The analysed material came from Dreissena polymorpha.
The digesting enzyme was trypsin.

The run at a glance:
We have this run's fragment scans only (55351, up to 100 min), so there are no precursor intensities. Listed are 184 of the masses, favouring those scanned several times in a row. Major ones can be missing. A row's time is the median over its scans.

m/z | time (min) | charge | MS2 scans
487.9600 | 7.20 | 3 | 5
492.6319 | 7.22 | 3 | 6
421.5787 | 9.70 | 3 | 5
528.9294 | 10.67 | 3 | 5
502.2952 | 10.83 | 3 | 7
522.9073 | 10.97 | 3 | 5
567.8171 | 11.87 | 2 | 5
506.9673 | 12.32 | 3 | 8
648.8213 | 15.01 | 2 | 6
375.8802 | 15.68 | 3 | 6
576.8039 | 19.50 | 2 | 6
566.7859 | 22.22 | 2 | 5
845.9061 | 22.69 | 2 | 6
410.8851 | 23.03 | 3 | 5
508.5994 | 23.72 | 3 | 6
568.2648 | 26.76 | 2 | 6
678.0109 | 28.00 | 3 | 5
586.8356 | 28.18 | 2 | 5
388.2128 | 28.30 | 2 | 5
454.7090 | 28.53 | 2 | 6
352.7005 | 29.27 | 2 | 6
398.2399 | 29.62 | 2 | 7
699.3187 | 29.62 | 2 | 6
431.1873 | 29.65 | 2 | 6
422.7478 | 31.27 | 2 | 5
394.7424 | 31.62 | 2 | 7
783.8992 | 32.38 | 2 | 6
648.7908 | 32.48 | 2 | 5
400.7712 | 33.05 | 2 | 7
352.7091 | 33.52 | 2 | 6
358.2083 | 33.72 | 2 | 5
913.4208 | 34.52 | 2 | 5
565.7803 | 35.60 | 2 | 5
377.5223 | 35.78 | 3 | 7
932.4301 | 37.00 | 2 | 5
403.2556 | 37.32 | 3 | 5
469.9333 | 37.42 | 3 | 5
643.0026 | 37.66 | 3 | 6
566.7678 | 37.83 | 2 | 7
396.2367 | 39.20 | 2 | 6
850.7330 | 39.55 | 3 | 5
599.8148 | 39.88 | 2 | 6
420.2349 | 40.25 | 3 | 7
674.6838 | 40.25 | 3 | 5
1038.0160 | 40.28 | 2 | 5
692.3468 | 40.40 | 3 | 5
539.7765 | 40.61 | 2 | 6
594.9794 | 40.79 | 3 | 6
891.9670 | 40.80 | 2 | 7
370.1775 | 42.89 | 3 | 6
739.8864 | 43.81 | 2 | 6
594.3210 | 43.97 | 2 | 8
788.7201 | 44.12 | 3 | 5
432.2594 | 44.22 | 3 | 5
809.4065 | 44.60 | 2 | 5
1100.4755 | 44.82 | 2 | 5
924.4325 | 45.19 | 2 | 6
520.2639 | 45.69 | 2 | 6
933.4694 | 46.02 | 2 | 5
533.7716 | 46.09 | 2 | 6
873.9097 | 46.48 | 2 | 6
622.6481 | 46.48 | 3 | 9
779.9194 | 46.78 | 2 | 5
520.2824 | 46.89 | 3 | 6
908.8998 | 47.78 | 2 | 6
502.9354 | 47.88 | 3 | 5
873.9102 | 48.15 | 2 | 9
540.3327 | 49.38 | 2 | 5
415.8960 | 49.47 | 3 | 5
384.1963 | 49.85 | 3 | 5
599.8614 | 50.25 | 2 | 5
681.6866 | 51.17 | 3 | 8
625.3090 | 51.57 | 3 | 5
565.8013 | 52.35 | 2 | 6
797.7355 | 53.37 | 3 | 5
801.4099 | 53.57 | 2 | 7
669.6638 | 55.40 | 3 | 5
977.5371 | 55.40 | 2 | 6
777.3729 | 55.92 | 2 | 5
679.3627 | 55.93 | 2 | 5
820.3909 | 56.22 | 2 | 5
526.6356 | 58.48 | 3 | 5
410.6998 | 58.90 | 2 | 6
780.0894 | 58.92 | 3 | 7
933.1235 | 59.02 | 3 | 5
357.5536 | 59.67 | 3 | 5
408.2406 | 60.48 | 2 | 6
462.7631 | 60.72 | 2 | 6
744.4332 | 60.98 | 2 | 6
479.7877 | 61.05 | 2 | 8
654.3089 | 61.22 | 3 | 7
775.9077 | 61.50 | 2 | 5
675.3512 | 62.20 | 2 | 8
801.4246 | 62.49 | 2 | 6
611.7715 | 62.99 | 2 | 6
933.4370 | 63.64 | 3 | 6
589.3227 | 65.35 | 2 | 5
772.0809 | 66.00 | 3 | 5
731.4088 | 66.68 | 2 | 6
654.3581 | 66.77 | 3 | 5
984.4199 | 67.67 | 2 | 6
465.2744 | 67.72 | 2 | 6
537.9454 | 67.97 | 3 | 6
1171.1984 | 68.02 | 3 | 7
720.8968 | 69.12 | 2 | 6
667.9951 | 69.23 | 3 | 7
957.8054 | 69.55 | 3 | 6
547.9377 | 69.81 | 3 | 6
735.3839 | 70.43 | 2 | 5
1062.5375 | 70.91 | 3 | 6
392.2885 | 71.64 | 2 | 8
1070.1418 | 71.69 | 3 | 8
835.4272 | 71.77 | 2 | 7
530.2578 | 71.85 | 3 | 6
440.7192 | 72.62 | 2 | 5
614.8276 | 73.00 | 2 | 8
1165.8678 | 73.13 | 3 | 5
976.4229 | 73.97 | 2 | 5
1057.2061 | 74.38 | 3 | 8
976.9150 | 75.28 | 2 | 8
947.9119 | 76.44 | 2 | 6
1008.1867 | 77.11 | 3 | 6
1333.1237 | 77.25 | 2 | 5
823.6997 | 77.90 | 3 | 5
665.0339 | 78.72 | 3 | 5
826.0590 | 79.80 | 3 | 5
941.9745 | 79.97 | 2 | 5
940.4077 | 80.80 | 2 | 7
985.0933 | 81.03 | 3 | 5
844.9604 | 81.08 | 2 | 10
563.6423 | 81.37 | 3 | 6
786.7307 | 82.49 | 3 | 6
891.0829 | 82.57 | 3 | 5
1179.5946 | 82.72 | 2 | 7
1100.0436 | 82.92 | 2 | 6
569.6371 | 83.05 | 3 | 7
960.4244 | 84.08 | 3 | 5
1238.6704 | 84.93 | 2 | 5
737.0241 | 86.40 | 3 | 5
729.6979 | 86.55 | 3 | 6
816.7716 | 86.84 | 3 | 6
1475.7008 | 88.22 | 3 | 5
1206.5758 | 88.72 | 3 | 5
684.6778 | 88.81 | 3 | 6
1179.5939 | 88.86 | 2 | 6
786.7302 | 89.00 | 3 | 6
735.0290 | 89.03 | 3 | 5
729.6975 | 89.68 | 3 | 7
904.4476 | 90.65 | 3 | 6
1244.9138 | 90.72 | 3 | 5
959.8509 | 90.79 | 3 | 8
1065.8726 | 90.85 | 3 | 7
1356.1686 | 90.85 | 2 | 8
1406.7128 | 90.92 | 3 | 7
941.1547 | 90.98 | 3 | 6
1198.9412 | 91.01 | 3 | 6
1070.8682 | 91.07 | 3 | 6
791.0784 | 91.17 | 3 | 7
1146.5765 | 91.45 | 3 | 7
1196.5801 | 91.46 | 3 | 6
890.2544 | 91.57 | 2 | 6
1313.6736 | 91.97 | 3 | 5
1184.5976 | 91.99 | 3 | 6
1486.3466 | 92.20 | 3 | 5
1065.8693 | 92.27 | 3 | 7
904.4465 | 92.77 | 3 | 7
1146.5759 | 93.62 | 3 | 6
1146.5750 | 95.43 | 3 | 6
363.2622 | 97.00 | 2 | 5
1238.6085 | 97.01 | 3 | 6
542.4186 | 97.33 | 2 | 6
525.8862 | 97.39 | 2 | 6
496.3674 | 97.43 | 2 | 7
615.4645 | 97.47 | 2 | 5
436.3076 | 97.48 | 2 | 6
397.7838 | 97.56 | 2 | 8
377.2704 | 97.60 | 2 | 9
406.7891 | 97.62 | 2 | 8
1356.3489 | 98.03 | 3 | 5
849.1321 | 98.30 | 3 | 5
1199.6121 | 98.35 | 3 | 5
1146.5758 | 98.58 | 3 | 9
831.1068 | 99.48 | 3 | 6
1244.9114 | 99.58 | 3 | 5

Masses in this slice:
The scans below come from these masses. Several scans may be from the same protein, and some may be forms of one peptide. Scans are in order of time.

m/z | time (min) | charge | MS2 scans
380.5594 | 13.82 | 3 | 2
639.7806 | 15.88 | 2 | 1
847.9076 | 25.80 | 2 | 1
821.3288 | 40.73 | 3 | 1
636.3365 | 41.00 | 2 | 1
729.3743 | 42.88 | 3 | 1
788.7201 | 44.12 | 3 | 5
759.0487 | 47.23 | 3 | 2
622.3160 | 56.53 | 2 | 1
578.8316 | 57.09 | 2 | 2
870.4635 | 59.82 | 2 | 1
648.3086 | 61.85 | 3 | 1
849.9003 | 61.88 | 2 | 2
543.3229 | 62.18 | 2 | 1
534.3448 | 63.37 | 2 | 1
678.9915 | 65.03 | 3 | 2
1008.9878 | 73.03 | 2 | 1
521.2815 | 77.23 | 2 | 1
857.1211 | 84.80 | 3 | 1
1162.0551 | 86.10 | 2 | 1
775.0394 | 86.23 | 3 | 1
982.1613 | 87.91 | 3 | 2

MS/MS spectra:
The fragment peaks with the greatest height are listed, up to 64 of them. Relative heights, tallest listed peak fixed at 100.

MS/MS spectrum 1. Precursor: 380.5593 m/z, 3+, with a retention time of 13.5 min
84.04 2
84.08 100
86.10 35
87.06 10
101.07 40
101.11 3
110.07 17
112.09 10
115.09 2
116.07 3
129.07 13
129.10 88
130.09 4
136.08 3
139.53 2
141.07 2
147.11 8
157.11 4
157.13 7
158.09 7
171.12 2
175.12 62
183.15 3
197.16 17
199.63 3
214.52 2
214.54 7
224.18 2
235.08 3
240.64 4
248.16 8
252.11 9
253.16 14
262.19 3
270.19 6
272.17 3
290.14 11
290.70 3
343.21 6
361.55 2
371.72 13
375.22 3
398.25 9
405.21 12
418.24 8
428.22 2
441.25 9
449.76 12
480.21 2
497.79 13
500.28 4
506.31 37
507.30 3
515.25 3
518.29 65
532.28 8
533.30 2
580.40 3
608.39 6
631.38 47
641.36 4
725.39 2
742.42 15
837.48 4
Fragment annotation: 84.08 Imm-K-NH3, 175.12 y1, 101.07 a2, 506.31 y8²⁺, 86.10 Imm-L/I, 742.42 y6, 497.79 y8-NH3²⁺, 129.07 b2, 449.76 y7²⁺, 290.14 y2, 87.06 Imm-N, 112.09 Imm-R-NH3, 398.25 b4, 441.25 y7-NH3²⁺, 248.16 b5²⁺, 532.28 y4, 418.24 y3, 158.09 y1-NH3, 608.39 b6, 157.11 y1-H2O, 515.25 y4-NH3, 199.63 b4²⁺, 580.40 a6, 101.11 Imm-K, 725.39 y6-NH3, 361.55 y9³⁺
Putative IDs:
1. GAIRPLNKDR (confidence 0.99)

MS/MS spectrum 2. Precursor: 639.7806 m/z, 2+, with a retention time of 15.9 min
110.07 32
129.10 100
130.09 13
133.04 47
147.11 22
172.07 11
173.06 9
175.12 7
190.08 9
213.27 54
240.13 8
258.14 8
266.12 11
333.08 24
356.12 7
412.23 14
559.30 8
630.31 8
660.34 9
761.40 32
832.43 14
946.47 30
Fragment annotation: 129.10 y1-H2O, 133.04 Imm-C(cam), 110.07 Imm-H, 761.40 y6, 946.47 y8, 333.08 b3, 147.11 y1, 832.43 y7, 412.23 y3, 130.09 y1-NH3, 266.12 internal HQ, 660.34 y5, 173.06 b2, 258.14 y2-NH3, 559.30 y4
Putative IDs:
1. DGC[Carbamidomethyl]NATTFHQK (confidence 0.99)

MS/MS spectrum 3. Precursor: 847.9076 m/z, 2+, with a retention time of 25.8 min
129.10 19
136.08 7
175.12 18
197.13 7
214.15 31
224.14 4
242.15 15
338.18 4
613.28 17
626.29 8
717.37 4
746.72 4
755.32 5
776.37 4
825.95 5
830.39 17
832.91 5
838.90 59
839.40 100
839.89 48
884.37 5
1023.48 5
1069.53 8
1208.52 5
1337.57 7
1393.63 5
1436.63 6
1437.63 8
Fragment annotation: 839.40 precursor-NH3²⁺, 838.90 precursor-H2O²⁺, 214.15 a2, 175.12 y1, 613.28 y10²⁺, 242.15 b2, 626.29 y5, 1069.53 b9, 1437.63 y12-NH3 13C, 1337.57 y11-NH3, 136.08 Imm-Y, 1436.63 y12-NH3, 755.32 y6, 1208.52 y10-NH3, 884.37 y7, 224.14 b2-H2O, 338.18 y2
Putative IDs:
1. QIVENAREESSNYR (confidence 0.99)

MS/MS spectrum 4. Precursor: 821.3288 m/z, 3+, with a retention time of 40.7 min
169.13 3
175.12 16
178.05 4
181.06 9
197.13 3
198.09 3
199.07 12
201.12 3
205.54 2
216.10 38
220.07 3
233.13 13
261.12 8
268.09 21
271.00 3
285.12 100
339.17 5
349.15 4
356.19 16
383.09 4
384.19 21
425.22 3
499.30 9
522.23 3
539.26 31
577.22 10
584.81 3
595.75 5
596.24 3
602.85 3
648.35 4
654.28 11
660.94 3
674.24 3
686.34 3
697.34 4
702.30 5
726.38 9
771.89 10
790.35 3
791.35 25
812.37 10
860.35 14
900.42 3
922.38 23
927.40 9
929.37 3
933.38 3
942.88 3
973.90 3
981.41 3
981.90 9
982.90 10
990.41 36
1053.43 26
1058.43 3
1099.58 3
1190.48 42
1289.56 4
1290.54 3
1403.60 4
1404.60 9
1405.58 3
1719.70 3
Fragment annotation: none made
Putative IDs: not identified

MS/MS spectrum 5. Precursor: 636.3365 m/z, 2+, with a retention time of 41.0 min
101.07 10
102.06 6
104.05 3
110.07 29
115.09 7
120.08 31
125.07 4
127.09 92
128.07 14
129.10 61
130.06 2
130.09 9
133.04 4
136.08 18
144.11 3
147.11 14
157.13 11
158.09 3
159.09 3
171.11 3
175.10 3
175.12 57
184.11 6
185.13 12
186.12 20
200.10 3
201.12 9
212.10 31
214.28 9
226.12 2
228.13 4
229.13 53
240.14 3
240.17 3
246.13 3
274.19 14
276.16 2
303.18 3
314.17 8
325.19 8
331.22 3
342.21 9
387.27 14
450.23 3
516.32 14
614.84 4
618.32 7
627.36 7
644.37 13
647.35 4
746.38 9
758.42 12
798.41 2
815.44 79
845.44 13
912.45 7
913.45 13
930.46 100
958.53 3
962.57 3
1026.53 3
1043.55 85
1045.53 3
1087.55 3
Fragment annotation: none made
Putative IDs: unassigned

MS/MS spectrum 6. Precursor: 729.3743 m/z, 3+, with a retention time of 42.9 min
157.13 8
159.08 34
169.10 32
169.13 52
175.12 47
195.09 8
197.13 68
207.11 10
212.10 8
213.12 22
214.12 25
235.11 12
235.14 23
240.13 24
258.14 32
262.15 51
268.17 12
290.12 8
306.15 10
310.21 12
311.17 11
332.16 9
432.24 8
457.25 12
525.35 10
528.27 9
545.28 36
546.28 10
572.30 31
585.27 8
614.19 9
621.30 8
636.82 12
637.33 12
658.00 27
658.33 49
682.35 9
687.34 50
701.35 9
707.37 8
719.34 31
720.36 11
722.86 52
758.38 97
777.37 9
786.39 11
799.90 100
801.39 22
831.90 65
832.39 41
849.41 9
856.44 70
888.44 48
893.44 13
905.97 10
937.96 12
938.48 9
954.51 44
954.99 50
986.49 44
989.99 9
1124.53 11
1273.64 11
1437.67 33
Fragment annotation: 799.90 y17-CH4SO²⁺, 758.38 y16²⁺, 856.44 y18-CH4SO²⁺, 831.90 y17²⁺, 722.86 y15²⁺, 262.15 y2, 687.34 y14²⁺, 658.33 y20³⁺ 13C, 888.44 y18²⁺, 175.12 y1, 572.30 y12²⁺, 658.00 y20³⁺, 214.12 b3, 240.13 internal AAP, 801.39 y8-H2O, 457.25 internal PVIM[Oxidation], 937.96 y19²⁺, 310.21 internal PVI, 268.17 internal APV, 636.82 y13²⁺, 311.17 b4, 905.97 y19-CH4SO²⁺, 332.16 internal IM[Oxidation]A, 290.12 internal M[Oxidation]AA
Putative IDs:
1. AAAPVIM[Oxidation]AATEAGPVGGTRGESR at M+1 (confidence 0.99)

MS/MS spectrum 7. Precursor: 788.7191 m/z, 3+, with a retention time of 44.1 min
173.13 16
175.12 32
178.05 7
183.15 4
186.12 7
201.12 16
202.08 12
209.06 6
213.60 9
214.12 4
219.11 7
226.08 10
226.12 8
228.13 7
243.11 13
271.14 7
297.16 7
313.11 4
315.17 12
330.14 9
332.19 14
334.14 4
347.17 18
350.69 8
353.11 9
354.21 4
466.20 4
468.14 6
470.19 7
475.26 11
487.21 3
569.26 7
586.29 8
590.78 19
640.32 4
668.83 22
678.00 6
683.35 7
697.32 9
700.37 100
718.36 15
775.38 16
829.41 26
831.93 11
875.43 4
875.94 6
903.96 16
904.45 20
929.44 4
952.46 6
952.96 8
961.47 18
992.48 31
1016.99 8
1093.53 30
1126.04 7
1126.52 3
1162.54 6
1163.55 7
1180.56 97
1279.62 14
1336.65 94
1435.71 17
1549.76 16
Fragment annotation: 700.37 y6, 1180.56 y10, 1336.65 y12, 175.12 y1, 992.48 y8, 1093.53 y9, 829.41 y7, 668.83 y12²⁺, 590.78 y10²⁺, 347.17 y3, 961.47 y18²⁺, 1435.71 y13, 201.12 b2, 903.96 y17²⁺, 1549.76 y14, 173.13 a2, 775.38 y14²⁺, 718.36 y13²⁺, 1279.62 y11, 243.11 internal NQ, 202.08 internal SN, 315.17 b3, 475.26 y4, 831.93 y15²⁺, 330.14 y3-NH3, 226.12 internal PQ, 1016.99 y19-NH3²⁺, 952.96 y18-NH3²⁺, 350.69 y6²⁺, 186.12 internal KG, 228.13 internal LN, 683.35 y6-NH3, 1126.04 y21²⁺, 271.14 internal NVG, 297.16 b3-H2O, 1162.54 y10-H2O, 952.46 y18-H2O²⁺, 214.12 internal NV, 640.32 y11²⁺, 929.44 b9, 354.21 internal PQK
Putative IDs:
1. ISNQN[Deamidated]GSLNVGVSTYEPQKGDR (confidence 0.90)

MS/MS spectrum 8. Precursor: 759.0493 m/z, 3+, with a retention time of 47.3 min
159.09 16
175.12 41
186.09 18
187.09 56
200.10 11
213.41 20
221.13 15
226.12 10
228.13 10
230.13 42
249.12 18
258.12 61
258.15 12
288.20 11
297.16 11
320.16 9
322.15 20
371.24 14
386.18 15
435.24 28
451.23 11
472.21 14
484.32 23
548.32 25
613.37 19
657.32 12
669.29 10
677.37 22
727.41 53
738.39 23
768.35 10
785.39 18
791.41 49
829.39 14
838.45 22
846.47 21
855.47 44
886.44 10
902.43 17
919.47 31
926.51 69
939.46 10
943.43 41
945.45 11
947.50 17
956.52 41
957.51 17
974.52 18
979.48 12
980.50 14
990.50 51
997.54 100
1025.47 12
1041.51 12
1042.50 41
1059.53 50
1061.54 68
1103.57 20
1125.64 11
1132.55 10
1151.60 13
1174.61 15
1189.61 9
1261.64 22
Fragment annotation: none made
Putative IDs: no reliable match

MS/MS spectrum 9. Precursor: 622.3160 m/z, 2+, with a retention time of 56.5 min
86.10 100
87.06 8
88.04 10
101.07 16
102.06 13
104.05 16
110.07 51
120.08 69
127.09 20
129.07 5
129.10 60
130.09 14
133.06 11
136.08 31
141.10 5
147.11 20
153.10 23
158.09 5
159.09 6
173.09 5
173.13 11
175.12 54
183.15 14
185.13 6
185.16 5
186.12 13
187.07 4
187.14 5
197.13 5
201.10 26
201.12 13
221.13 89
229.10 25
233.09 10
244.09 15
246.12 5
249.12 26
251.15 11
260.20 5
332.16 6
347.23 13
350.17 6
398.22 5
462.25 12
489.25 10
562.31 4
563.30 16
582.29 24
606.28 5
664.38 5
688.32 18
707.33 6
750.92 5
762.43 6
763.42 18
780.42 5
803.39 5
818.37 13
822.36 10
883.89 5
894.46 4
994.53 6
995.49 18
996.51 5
Fragment annotation: 86.10 Imm-L/I, 221.13 a2, 120.08 Imm-F, 129.10 y1-H2O, 249.12 b2, 147.11 y1, 995.49 y9, 763.42 y7, 563.30 y5, 104.05 Imm-M, 130.09 y1-NH3, 201.12 internal TV, 347.23 y3, 462.25 y4, 173.13 internal TV-CO, 489.25 y9-H2O²⁺, 233.09 internal TM, 332.16 b3-H2O, 350.17 b3, 260.20 y2, 894.46 y8
Putative IDs:
1. TFTMTVTN[Deamidated]SLK (confidence 0.99)

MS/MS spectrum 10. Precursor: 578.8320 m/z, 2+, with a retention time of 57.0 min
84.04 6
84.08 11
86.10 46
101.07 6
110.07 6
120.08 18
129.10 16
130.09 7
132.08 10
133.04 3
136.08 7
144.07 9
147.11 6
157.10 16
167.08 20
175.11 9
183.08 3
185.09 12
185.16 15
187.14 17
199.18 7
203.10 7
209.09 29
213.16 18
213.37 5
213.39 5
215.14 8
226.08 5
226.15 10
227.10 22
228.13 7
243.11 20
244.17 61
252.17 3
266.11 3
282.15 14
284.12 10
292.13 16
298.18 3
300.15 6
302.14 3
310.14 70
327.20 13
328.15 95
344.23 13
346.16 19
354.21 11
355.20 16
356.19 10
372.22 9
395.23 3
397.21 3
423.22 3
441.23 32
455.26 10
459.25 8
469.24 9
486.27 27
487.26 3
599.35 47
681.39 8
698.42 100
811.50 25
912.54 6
Fragment annotation: 244.17 y2, 86.10 Imm-L/I, 486.27 b4, 129.10 y1-H2O, 355.20 y3-NH3, 84.08 Imm-K-NH3, 354.21 y3-H2O, 226.15 y2-H2O, 372.22 y3, 130.09 y1-NH3, 101.07 Imm-Q, 147.11 y1, 84.04 Imm-Q-NH3
Putative IDs:
1. MLQIWLQPK (confidence 0.85)

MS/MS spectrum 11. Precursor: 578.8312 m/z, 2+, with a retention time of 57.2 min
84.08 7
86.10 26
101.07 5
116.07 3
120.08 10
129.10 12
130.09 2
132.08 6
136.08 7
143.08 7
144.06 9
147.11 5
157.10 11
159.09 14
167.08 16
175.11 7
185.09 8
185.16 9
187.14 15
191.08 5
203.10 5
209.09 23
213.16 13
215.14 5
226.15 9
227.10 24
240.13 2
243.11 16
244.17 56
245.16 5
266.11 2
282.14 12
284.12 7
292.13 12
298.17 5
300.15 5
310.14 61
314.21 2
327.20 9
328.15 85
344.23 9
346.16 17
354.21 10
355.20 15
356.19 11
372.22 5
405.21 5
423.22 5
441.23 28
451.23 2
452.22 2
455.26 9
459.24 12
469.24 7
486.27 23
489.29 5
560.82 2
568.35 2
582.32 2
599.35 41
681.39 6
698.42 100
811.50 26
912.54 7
The same precursor as scan 10 and at about the same time. Recurring here: that scan's b4, y1, y2 and y3.
Fragment annotation: 244.17 y2, 86.10 Imm-L/I, 486.27 b4, 355.20 y3-NH3, 159.09 Imm-W, 129.10 y1-H2O, 354.21 y3-H2O, 226.15 y2-H2O, 84.08 Imm-K-NH3, 469.24 b4-NH3, 147.11 y1, 101.07 Imm-Q, 372.22 y3, 130.09 y1-NH3
Putative IDs:
1. MLQIWLQPK (confidence 0.85)

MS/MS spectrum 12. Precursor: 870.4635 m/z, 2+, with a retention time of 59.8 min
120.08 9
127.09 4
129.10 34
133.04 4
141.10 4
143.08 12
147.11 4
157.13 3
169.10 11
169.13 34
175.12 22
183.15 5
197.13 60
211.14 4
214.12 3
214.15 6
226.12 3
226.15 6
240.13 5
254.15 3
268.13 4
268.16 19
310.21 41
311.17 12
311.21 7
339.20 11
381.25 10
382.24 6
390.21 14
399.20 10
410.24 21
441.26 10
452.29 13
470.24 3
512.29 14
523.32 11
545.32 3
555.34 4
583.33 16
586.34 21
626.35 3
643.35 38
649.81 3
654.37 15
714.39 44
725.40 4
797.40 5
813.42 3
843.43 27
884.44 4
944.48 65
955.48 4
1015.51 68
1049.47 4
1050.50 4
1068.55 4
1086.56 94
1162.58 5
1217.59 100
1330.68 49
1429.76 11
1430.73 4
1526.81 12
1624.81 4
Fragment annotation: 1217.59 y13, 1086.56 y12, 1015.51 y11, 944.48 y10, 197.13 internal PV, 1330.68 y14, 714.39 y8, 310.21 internal PVI, 643.35 y7, 169.13 internal PV-CO, 843.43 y9, 175.12 y1, 586.34 y6, 410.24 b5, 268.16 internal APV, 583.33 internal PVIMAA, 654.37 b7, 390.21 y4, 512.29 internal PVIMA, 1526.81 y16, 311.17 b4, 143.08 b2, 339.20 internal AAPV, 523.32 b6, 1429.76 y15, 169.10 internal AP, 381.25 internal APVI, 382.24 a5, 240.13 internal AAP, 1068.55 y12-H2O, 725.40 b8, 141.10 internal AP-CO, 214.12 b3, 226.12 internal AGP, 254.15 internal GPV
Putative IDs:
1. AAAPVIMAATEAGPVGGTR (confidence 0.99)

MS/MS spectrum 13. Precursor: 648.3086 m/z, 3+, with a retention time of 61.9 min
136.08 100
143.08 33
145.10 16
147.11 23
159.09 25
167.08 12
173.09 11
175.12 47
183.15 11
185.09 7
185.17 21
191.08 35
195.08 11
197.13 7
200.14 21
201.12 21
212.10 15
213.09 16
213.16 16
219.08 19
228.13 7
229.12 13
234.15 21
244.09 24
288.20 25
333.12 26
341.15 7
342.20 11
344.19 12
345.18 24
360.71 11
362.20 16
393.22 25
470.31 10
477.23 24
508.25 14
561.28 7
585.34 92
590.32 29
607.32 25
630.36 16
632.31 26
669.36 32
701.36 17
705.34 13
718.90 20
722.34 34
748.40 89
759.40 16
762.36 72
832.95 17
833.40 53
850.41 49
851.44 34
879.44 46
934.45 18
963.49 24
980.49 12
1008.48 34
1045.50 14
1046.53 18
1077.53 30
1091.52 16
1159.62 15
Fragment annotation: 136.08 Imm-Y, 585.34 b5, 748.40 b6, 762.36 y7, 833.40 y8, 879.44 b7, 1008.48 b8, 590.32 y5, 345.18 y3-NH3, 477.23 y4, 244.09 internal DQ, 147.11 y1, 201.12 internal ID-CO, 234.15 y2, 934.45 y9, 362.20 y3, 1091.52 b9-H2O, 705.34 y6, 229.12 internal ID, 980.49 a8, 344.19 y3-H2O, 342.20 internal LID, 173.09 y3-NH3²⁺, 470.31 b4
Putative IDs:
1. SRLIDYMETAGDIDQSK at M+1 (confidence 0.90)

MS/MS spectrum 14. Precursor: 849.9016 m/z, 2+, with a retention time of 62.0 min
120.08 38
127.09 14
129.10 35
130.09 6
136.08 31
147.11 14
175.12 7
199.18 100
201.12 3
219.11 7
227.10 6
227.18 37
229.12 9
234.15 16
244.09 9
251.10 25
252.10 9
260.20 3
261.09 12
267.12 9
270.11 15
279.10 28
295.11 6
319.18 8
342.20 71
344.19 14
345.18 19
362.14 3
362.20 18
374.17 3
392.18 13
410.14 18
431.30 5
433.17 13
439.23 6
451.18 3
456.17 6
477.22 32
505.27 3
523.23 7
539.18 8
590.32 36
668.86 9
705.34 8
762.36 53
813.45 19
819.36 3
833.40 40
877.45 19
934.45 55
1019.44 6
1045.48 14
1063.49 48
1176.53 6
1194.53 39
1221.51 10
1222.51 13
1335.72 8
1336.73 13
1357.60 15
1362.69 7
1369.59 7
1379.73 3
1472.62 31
Fragment annotation: 199.18 a2, 342.20 b3, 934.45 y9, 762.36 y7, 1063.49 y10, 833.40 y8, 1194.53 y11, 227.18 b2, 590.32 y5, 129.10 y1-H2O, 1472.62 y13, 136.08 Imm-Y, 279.10 internal DY, 251.10 internal DY-CO, 345.18 y3-NH3, 362.20 y3, 410.14 internal DYM, 234.15 y2, 1357.60 y12, 1045.48 y10-H2O, 147.11 y1, 344.19 y3-H2O, 392.18 internal IDY, 261.09 internal ME, 229.12 internal ID, 244.09 internal DQ, 267.12 internal YM-CO, 705.34 y6, 539.18 internal DYME, 130.09 y1-NH3, 295.11 internal YM, 1176.53 y11-H2O, 201.12 internal ID-CO, 362.14 internal MET, 505.27 b4
Putative IDs:
1. LIDYMETAGDIDQSK (confidence 0.99)

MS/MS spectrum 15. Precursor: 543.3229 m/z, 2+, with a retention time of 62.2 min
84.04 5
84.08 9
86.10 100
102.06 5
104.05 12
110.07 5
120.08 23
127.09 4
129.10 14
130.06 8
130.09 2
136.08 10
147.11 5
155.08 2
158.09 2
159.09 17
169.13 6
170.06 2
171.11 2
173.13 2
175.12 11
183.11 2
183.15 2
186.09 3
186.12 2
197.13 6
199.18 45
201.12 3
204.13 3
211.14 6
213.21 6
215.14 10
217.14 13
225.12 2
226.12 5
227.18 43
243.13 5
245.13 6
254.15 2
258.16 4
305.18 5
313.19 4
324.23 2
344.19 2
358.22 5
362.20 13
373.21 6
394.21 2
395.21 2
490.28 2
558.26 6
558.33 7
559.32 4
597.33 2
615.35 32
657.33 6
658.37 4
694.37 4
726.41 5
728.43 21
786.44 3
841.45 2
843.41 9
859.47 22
Fragment annotation: 86.10 Imm-L/I, 199.18 a2, 227.18 b2, 615.35 y7, 859.47 y9, 728.43 y8, 129.10 y1-H2O, 362.20 y4, 217.14 internal LM-CO, 104.05 Imm-M, 84.08 Imm-K-NH3, 558.33 y6, 197.13 internal PV, 169.13 internal PV-CO, 245.13 internal LM, 305.18 y3, 147.11 y1, 358.22 b3, 127.09 internal GP-CO, 204.13 y2, 186.12 y2-H2O, 597.33 y7-H2O, 155.08 internal GP, 841.45 y9-H2O, 130.09 y1-NH3, 254.15 internal GPV, 171.11 internal LG, 344.19 y4-H2O
Putative IDs:
1. ILMLGPVGTGK (confidence 0.99)

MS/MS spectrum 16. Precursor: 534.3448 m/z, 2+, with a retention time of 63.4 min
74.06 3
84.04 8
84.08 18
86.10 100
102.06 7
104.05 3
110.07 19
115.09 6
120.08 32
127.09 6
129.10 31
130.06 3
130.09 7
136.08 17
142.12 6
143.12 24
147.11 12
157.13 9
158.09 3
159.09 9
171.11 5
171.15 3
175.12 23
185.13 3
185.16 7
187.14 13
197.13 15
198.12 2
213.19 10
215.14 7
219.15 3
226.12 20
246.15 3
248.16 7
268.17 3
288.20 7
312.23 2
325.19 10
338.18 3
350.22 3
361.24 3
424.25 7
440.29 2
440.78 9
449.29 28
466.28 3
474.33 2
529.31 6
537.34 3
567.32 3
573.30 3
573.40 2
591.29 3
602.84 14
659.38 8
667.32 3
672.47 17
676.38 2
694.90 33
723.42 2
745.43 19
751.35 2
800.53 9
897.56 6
Fragment annotation: 86.10 Imm-L/I, 129.10 y1-H2O, 449.29 y8²⁺, 143.12 a2, 84.08 Imm-K-NH3, 672.47 y6, 147.11 y1, 325.19 internal PQV, 800.53 y7, 440.78 y8-NH3²⁺, 84.04 Imm-Q-NH3, 130.09 y1-NH3, 248.16 y2, 424.25 internal PQVV, 171.11 b2, 268.17 b3, 537.34 internal PQVVL, 361.24 y3, 74.06 Imm-T, 573.40 y5, 474.33 y4, 312.23 internal VVL, 440.29 y8-H2O²⁺
Putative IDs:
1. GIPQVVLLTK (confidence 0.99)

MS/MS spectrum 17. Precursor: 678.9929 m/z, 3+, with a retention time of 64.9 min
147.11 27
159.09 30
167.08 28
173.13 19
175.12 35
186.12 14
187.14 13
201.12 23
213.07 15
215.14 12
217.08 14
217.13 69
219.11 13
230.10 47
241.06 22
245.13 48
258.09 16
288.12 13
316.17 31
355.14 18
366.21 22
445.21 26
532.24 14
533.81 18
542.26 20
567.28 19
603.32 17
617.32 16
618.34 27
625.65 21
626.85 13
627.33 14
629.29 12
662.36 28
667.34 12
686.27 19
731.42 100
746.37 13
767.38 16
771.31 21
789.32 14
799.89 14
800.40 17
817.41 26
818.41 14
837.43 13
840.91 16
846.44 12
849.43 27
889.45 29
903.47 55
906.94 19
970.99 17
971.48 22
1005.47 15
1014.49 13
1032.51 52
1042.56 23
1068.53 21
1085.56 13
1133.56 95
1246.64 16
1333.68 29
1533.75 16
Fragment annotation: 731.42 y5, 1133.56 y9, 217.13 internal PF-CO, 903.47 y7, 1032.51 y8, 245.13 internal PF, 230.10 a2, 316.17 internal PFA, 159.09 Imm-W, 1333.68 y11, 889.45 y15²⁺, 147.11 y1, 618.34 y4, 445.21 y3-NH3, 201.12 internal SI, 366.21 y5²⁺, 771.31 b7-H2O, 625.65 y16³⁺, 542.26 internal PPFAE, 567.28 y9²⁺, 173.13 internal SI-CO, 355.14 b3, 258.09 b2, 1533.75 y13, 840.91 y14²⁺, 1246.64 y10, 767.38 y13²⁺, 532.24 internal PFAES, 789.32 b7, 217.08 internal ES, 288.12 internal AES, 187.14 internal IT-CO, 1014.49 y8-H2O, 219.11 internal FA, 846.44 y6, 629.29 internal PPFAES, 667.34 y11²⁺, 215.14 internal IT
Putative IDs:
1. C[Carbamidomethyl]PPFAESITEGDIRWEK (confidence 0.99)

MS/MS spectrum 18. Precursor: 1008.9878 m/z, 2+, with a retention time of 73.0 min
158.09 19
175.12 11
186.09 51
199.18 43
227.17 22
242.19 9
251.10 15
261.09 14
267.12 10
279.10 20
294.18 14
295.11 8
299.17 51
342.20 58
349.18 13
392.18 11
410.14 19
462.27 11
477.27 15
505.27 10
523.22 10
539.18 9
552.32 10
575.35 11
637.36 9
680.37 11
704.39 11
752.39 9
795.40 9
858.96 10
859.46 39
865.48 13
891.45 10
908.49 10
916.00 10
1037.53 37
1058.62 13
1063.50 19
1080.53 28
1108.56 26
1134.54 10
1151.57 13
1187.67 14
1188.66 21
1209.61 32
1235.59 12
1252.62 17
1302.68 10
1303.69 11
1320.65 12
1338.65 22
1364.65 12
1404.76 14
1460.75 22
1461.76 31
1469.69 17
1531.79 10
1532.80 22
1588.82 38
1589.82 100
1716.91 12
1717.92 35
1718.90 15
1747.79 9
Relative to scan 14, this peptide measures about 318.17 Da heavier. Shared peaks include that scan's b2, b3 and b4. Moved by the same mass: that scan's y2 to 552.32 (y4 here), y3 to 680.37 (y5 here), y5 to 908.49 (y7 here), y7 to 1080.53 (y9 here), y8 to 1151.57 (y10 here).
Fragment annotation: 342.20 b3, 199.18 a2, 1080.53 y9, 227.17 b2, 1063.50 y9-NH3, 410.14 internal DYM, 1252.62 y11, 477.27 a4, 294.18 y2, 1151.57 y10, 1364.65 y12-NH3, 1235.59 y11-NH3, 392.18 internal IDY, 680.37 y5, 505.27 b4, 891.45 y7-NH3, 908.49 y7, 523.22 internal IDYM, 1134.54 y10-NH3, 552.32 y4, 795.40 y6, 539.18 internal DYME
Putative IDs:
1. LIDYMETAGDIDQSK[Carbamyl]FK (confidence 0.85)

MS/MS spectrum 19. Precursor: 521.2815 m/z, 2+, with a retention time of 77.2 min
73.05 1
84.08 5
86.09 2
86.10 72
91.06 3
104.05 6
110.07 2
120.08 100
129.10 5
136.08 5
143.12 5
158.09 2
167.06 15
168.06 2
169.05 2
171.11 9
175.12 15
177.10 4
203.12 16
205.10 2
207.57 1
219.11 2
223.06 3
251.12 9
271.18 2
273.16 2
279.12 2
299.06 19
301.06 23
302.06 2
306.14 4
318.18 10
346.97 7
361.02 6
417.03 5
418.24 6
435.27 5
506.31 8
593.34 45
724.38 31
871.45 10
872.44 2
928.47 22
Fragment annotation: 120.08 Imm-F, 86.10 Imm-L/I, 593.34 y5, 724.38 y6, 928.47 y8, 175.12 y1, 871.45 y7, 318.18 b3, 171.11 b2, 251.12 internal FM-CO, 506.31 y4, 104.05 Imm-M, 418.24 y3-NH3, 143.12 a2, 435.27 y3, 306.14 internal SAF, 177.10 internal GF-CO, 158.09 y1-NH3, 205.10 internal GF, 271.18 y2-NH3, 219.11 internal AF, 279.12 internal FM
Putative IDs:
1. LGFMSAFIR (confidence 0.99)

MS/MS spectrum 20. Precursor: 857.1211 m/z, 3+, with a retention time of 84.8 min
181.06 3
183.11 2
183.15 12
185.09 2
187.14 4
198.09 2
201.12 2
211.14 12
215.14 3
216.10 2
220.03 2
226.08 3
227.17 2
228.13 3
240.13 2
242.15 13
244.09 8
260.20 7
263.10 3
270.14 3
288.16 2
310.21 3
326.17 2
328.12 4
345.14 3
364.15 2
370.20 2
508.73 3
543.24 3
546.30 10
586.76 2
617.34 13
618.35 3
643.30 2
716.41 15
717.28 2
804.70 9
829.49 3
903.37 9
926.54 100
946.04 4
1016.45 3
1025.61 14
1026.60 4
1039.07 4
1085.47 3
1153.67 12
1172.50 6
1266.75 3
Fragment annotation: 926.54 y9, 716.41 y7, 1025.61 y10, 617.34 y6, 242.15 internal LQ, 211.14 internal PL, 183.15 internal PL-CO, 1153.67 y11, 546.30 y5, 903.37 b8, 244.09 internal QD, 1172.50 b11-H2O, 310.21 internal VPL, 228.13 internal VQ, 1016.45 b9, 1266.75 y12, 829.49 y8, 270.14 b3-H2O, 1085.47 b10-H2O, 227.17 internal LL, 216.10 internal QD-CO, 201.12 internal LS, 288.16 b3, 183.11 internal LS-H2O
Putative IDs:
1. TSVQDQDELSSLLQVPLVAGTVNR (confidence 0.90)

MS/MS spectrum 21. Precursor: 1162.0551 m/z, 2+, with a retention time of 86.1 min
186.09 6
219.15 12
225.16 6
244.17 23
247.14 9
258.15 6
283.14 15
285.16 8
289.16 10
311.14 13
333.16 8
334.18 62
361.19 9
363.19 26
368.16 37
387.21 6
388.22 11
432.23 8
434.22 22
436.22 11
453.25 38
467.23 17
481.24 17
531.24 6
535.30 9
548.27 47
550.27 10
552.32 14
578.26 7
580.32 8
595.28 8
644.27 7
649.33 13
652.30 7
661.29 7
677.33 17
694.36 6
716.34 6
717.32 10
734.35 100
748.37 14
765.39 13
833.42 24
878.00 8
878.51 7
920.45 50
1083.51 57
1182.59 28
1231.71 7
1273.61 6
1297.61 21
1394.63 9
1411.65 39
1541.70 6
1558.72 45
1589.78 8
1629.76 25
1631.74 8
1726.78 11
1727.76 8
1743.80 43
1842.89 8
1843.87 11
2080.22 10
Fragment annotation: 734.35 y6, 334.18 b3, 1083.51 y9, 920.45 y8, 548.27 y5, 1558.72 y13, 1743.80 y15, 1411.65 y12, 453.25 a4, 368.16 internal GYF, 1182.59 y10, 363.19 y3, 1629.76 y14, 833.42 y7, 434.22 y4, 1297.61 y11, 481.24 b4, 677.33 b6-NH3, 467.23 internal GYFV, 283.14 internal YF-CO, 552.32 a5, 748.37 b7-NH3, 765.39 b7, 311.14 internal YF, 219.15 internal FV-CO, 1726.78 y15-NH3, 717.32 y6-NH3, 1394.63 y12-NH3, 247.14 internal FV, 361.19 internal FVN, 285.16 internal VNA, 580.32 b5, 333.16 internal NAF, 1541.70 y13-NH3, 716.34 y6-H2O, 258.15 y2-H2O, 694.36 b6, 186.09 internal NA, 531.24 y5-NH3
Putative IDs:
1. LGYFVNAFNDVYSVWNASEK (confidence 0.99)

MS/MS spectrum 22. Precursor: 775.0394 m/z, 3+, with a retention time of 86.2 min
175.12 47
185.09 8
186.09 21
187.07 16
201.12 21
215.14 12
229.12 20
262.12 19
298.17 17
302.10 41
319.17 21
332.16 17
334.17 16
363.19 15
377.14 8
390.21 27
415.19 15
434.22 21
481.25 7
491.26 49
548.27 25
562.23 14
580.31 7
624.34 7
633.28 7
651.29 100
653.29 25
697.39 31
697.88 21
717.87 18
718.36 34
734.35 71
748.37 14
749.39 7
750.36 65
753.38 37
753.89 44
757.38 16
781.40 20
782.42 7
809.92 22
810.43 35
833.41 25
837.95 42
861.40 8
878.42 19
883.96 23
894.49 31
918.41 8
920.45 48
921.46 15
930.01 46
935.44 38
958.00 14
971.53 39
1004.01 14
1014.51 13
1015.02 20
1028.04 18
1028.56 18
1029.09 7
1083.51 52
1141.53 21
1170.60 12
The same neutral mass as scan 21, at another charge and at about the same time. Recurring here: scan 21's b5, y3, y4, y5, y6, y7, y8 and y9.
Fragment annotation: 734.35 y6, 1083.51 y9, 920.45 y8, 833.41 y7, 548.27 y5, 434.22 y4, 1141.53 b10, 334.17 b3, 363.19 y3, 748.37 b7-NH3, 377.14 internal FND, 580.31 b5, 481.25 b4
Putative IDs:
1. LGYFVNAFNDVYSVWNASEK (confidence 0.99)

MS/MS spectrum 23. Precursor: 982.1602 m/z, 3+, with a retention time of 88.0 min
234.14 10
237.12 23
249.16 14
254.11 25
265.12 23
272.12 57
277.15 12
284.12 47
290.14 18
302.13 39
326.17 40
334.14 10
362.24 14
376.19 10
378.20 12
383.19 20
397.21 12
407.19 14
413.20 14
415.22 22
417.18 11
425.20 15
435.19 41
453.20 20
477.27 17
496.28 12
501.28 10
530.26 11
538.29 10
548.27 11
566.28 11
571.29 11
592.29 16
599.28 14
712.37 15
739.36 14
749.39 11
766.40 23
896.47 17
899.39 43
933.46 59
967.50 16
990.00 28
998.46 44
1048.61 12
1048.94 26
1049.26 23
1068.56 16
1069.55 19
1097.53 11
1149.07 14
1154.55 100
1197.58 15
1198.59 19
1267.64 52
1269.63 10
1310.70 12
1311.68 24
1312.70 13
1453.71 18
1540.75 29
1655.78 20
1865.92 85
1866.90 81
Fragment annotation: none made
Putative IDs: unknown

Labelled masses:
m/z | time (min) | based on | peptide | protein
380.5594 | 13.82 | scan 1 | GAIRPLNKDR | 60S ribosomal protein L32 (A0A9D4MJ77)
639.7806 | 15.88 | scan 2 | DGC[Carbamidomethyl]NATTFHQK | TLDc domain-containing protein (A0A9D4JNY0)
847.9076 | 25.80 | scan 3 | QIVENAREESSNYR | Proteasome subunit alpha type (A0A9D3YB09)
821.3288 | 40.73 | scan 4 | unassigned | -
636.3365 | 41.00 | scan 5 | unassigned | -
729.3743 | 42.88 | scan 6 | AAAPVIM[Oxidation]AATEAGPVGGTRGESR at M+1 | Dihydrolipoyllysine-residue succinyltransferase component of 2-oxoglutarate dehydrogenase complex, mitochondrial (A0A9D4R9Y1)
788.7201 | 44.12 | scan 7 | ISNQN[Deamidated]GSLNVGVSTYEPQKGDR | Transcobalamin-like C-terminal domain-containing protein (A0A9D4KVD0)
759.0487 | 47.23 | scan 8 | unassigned | -
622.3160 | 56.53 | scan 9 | TFTMTVTN[Deamidated]SLK | Transcobalamin-like C-terminal domain-containing protein (A0A9D4KVD0)
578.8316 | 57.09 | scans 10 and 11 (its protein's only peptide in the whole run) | MLQIWLQPK | Uncharacterized protein (A0A9D3YHK9) (rests on one peptide)
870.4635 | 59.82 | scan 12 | AAAPVIMAATEAGPVGGTR | Dihydrolipoyllysine-residue succinyltransferase component of 2-oxoglutarate dehydrogenase complex, mitochondrial (A0A9D4R9Y1)
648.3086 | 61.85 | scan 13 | SRLIDYMETAGDIDQSK at M+1 | Transcobalamin-like C-terminal domain-containing protein (A0A9D4KVD0)
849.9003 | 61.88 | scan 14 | LIDYMETAGDIDQSK | Transcobalamin-like C-terminal domain-containing protein (A0A9D4KVD0)
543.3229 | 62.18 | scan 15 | ILMLGPVGTGK | TLDc domain-containing protein (A0A9D4JNY0)
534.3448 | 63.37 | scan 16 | GIPQVVLLTK | a variant or close relative of TLDc domain-containing protein (A0A9D4JNY0)
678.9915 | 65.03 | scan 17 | C[Carbamidomethyl]PPFAESITEGDIRWEK | Dihydrolipoyllysine-residue succinyltransferase component of 2-oxoglutarate dehydrogenase complex, mitochondrial (A0A9D4R9Y1)
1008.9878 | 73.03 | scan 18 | LIDYMETAGDIDQSK[Carbamyl]FK | Transcobalamin-like C-terminal domain-containing protein (A0A9D4KVD0)
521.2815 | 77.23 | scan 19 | LGFMSAFIR | Dihydrolipoyllysine-residue succinyltransferase component of 2-oxoglutarate dehydrogenase complex, mitochondrial (A0A9D4R9Y1)
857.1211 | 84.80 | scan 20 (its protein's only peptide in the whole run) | TSVQDQDELSSLLQVPLVAGTVNR | EIF6 (rests on one peptide)
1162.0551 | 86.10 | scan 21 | LGYFVNAFNDVYSVWNASEK | Transcobalamin-like C-terminal domain-containing protein (A0A9D4KVD0)
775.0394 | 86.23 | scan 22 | LGYFVNAFNDVYSVWNASEK | Transcobalamin-like C-terminal domain-containing protein (A0A9D4KVD0)
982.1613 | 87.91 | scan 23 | unassigned | -

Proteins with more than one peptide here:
- Scans 2, 15 and 16: 3 peptides of TLDc domain-containing protein (DPMN_118903, A0A9D4JNY0) or of its close relatives.
- Scans 6, 12, 17 and 19: 4 peptides of Dihydrolipoyllysine-residue succinyltransferase component of 2-oxoglutarate dehydrogenase complex, mitochondrial (DPMN_101285, A0A9D4R9Y1). These scans cover residues 84-100, 223-245 and 299-307 of its 472 residues.
- Scans 7, 9, 13, 14, 18, 21 and 22: 6 peptides of Transcobalamin-like C-terminal domain-containing protein (DPMN_089122, A0A9D4KVD0). These scans cover residues 32-42, 59-77, 86-105 and 110-131 of its 139 residues.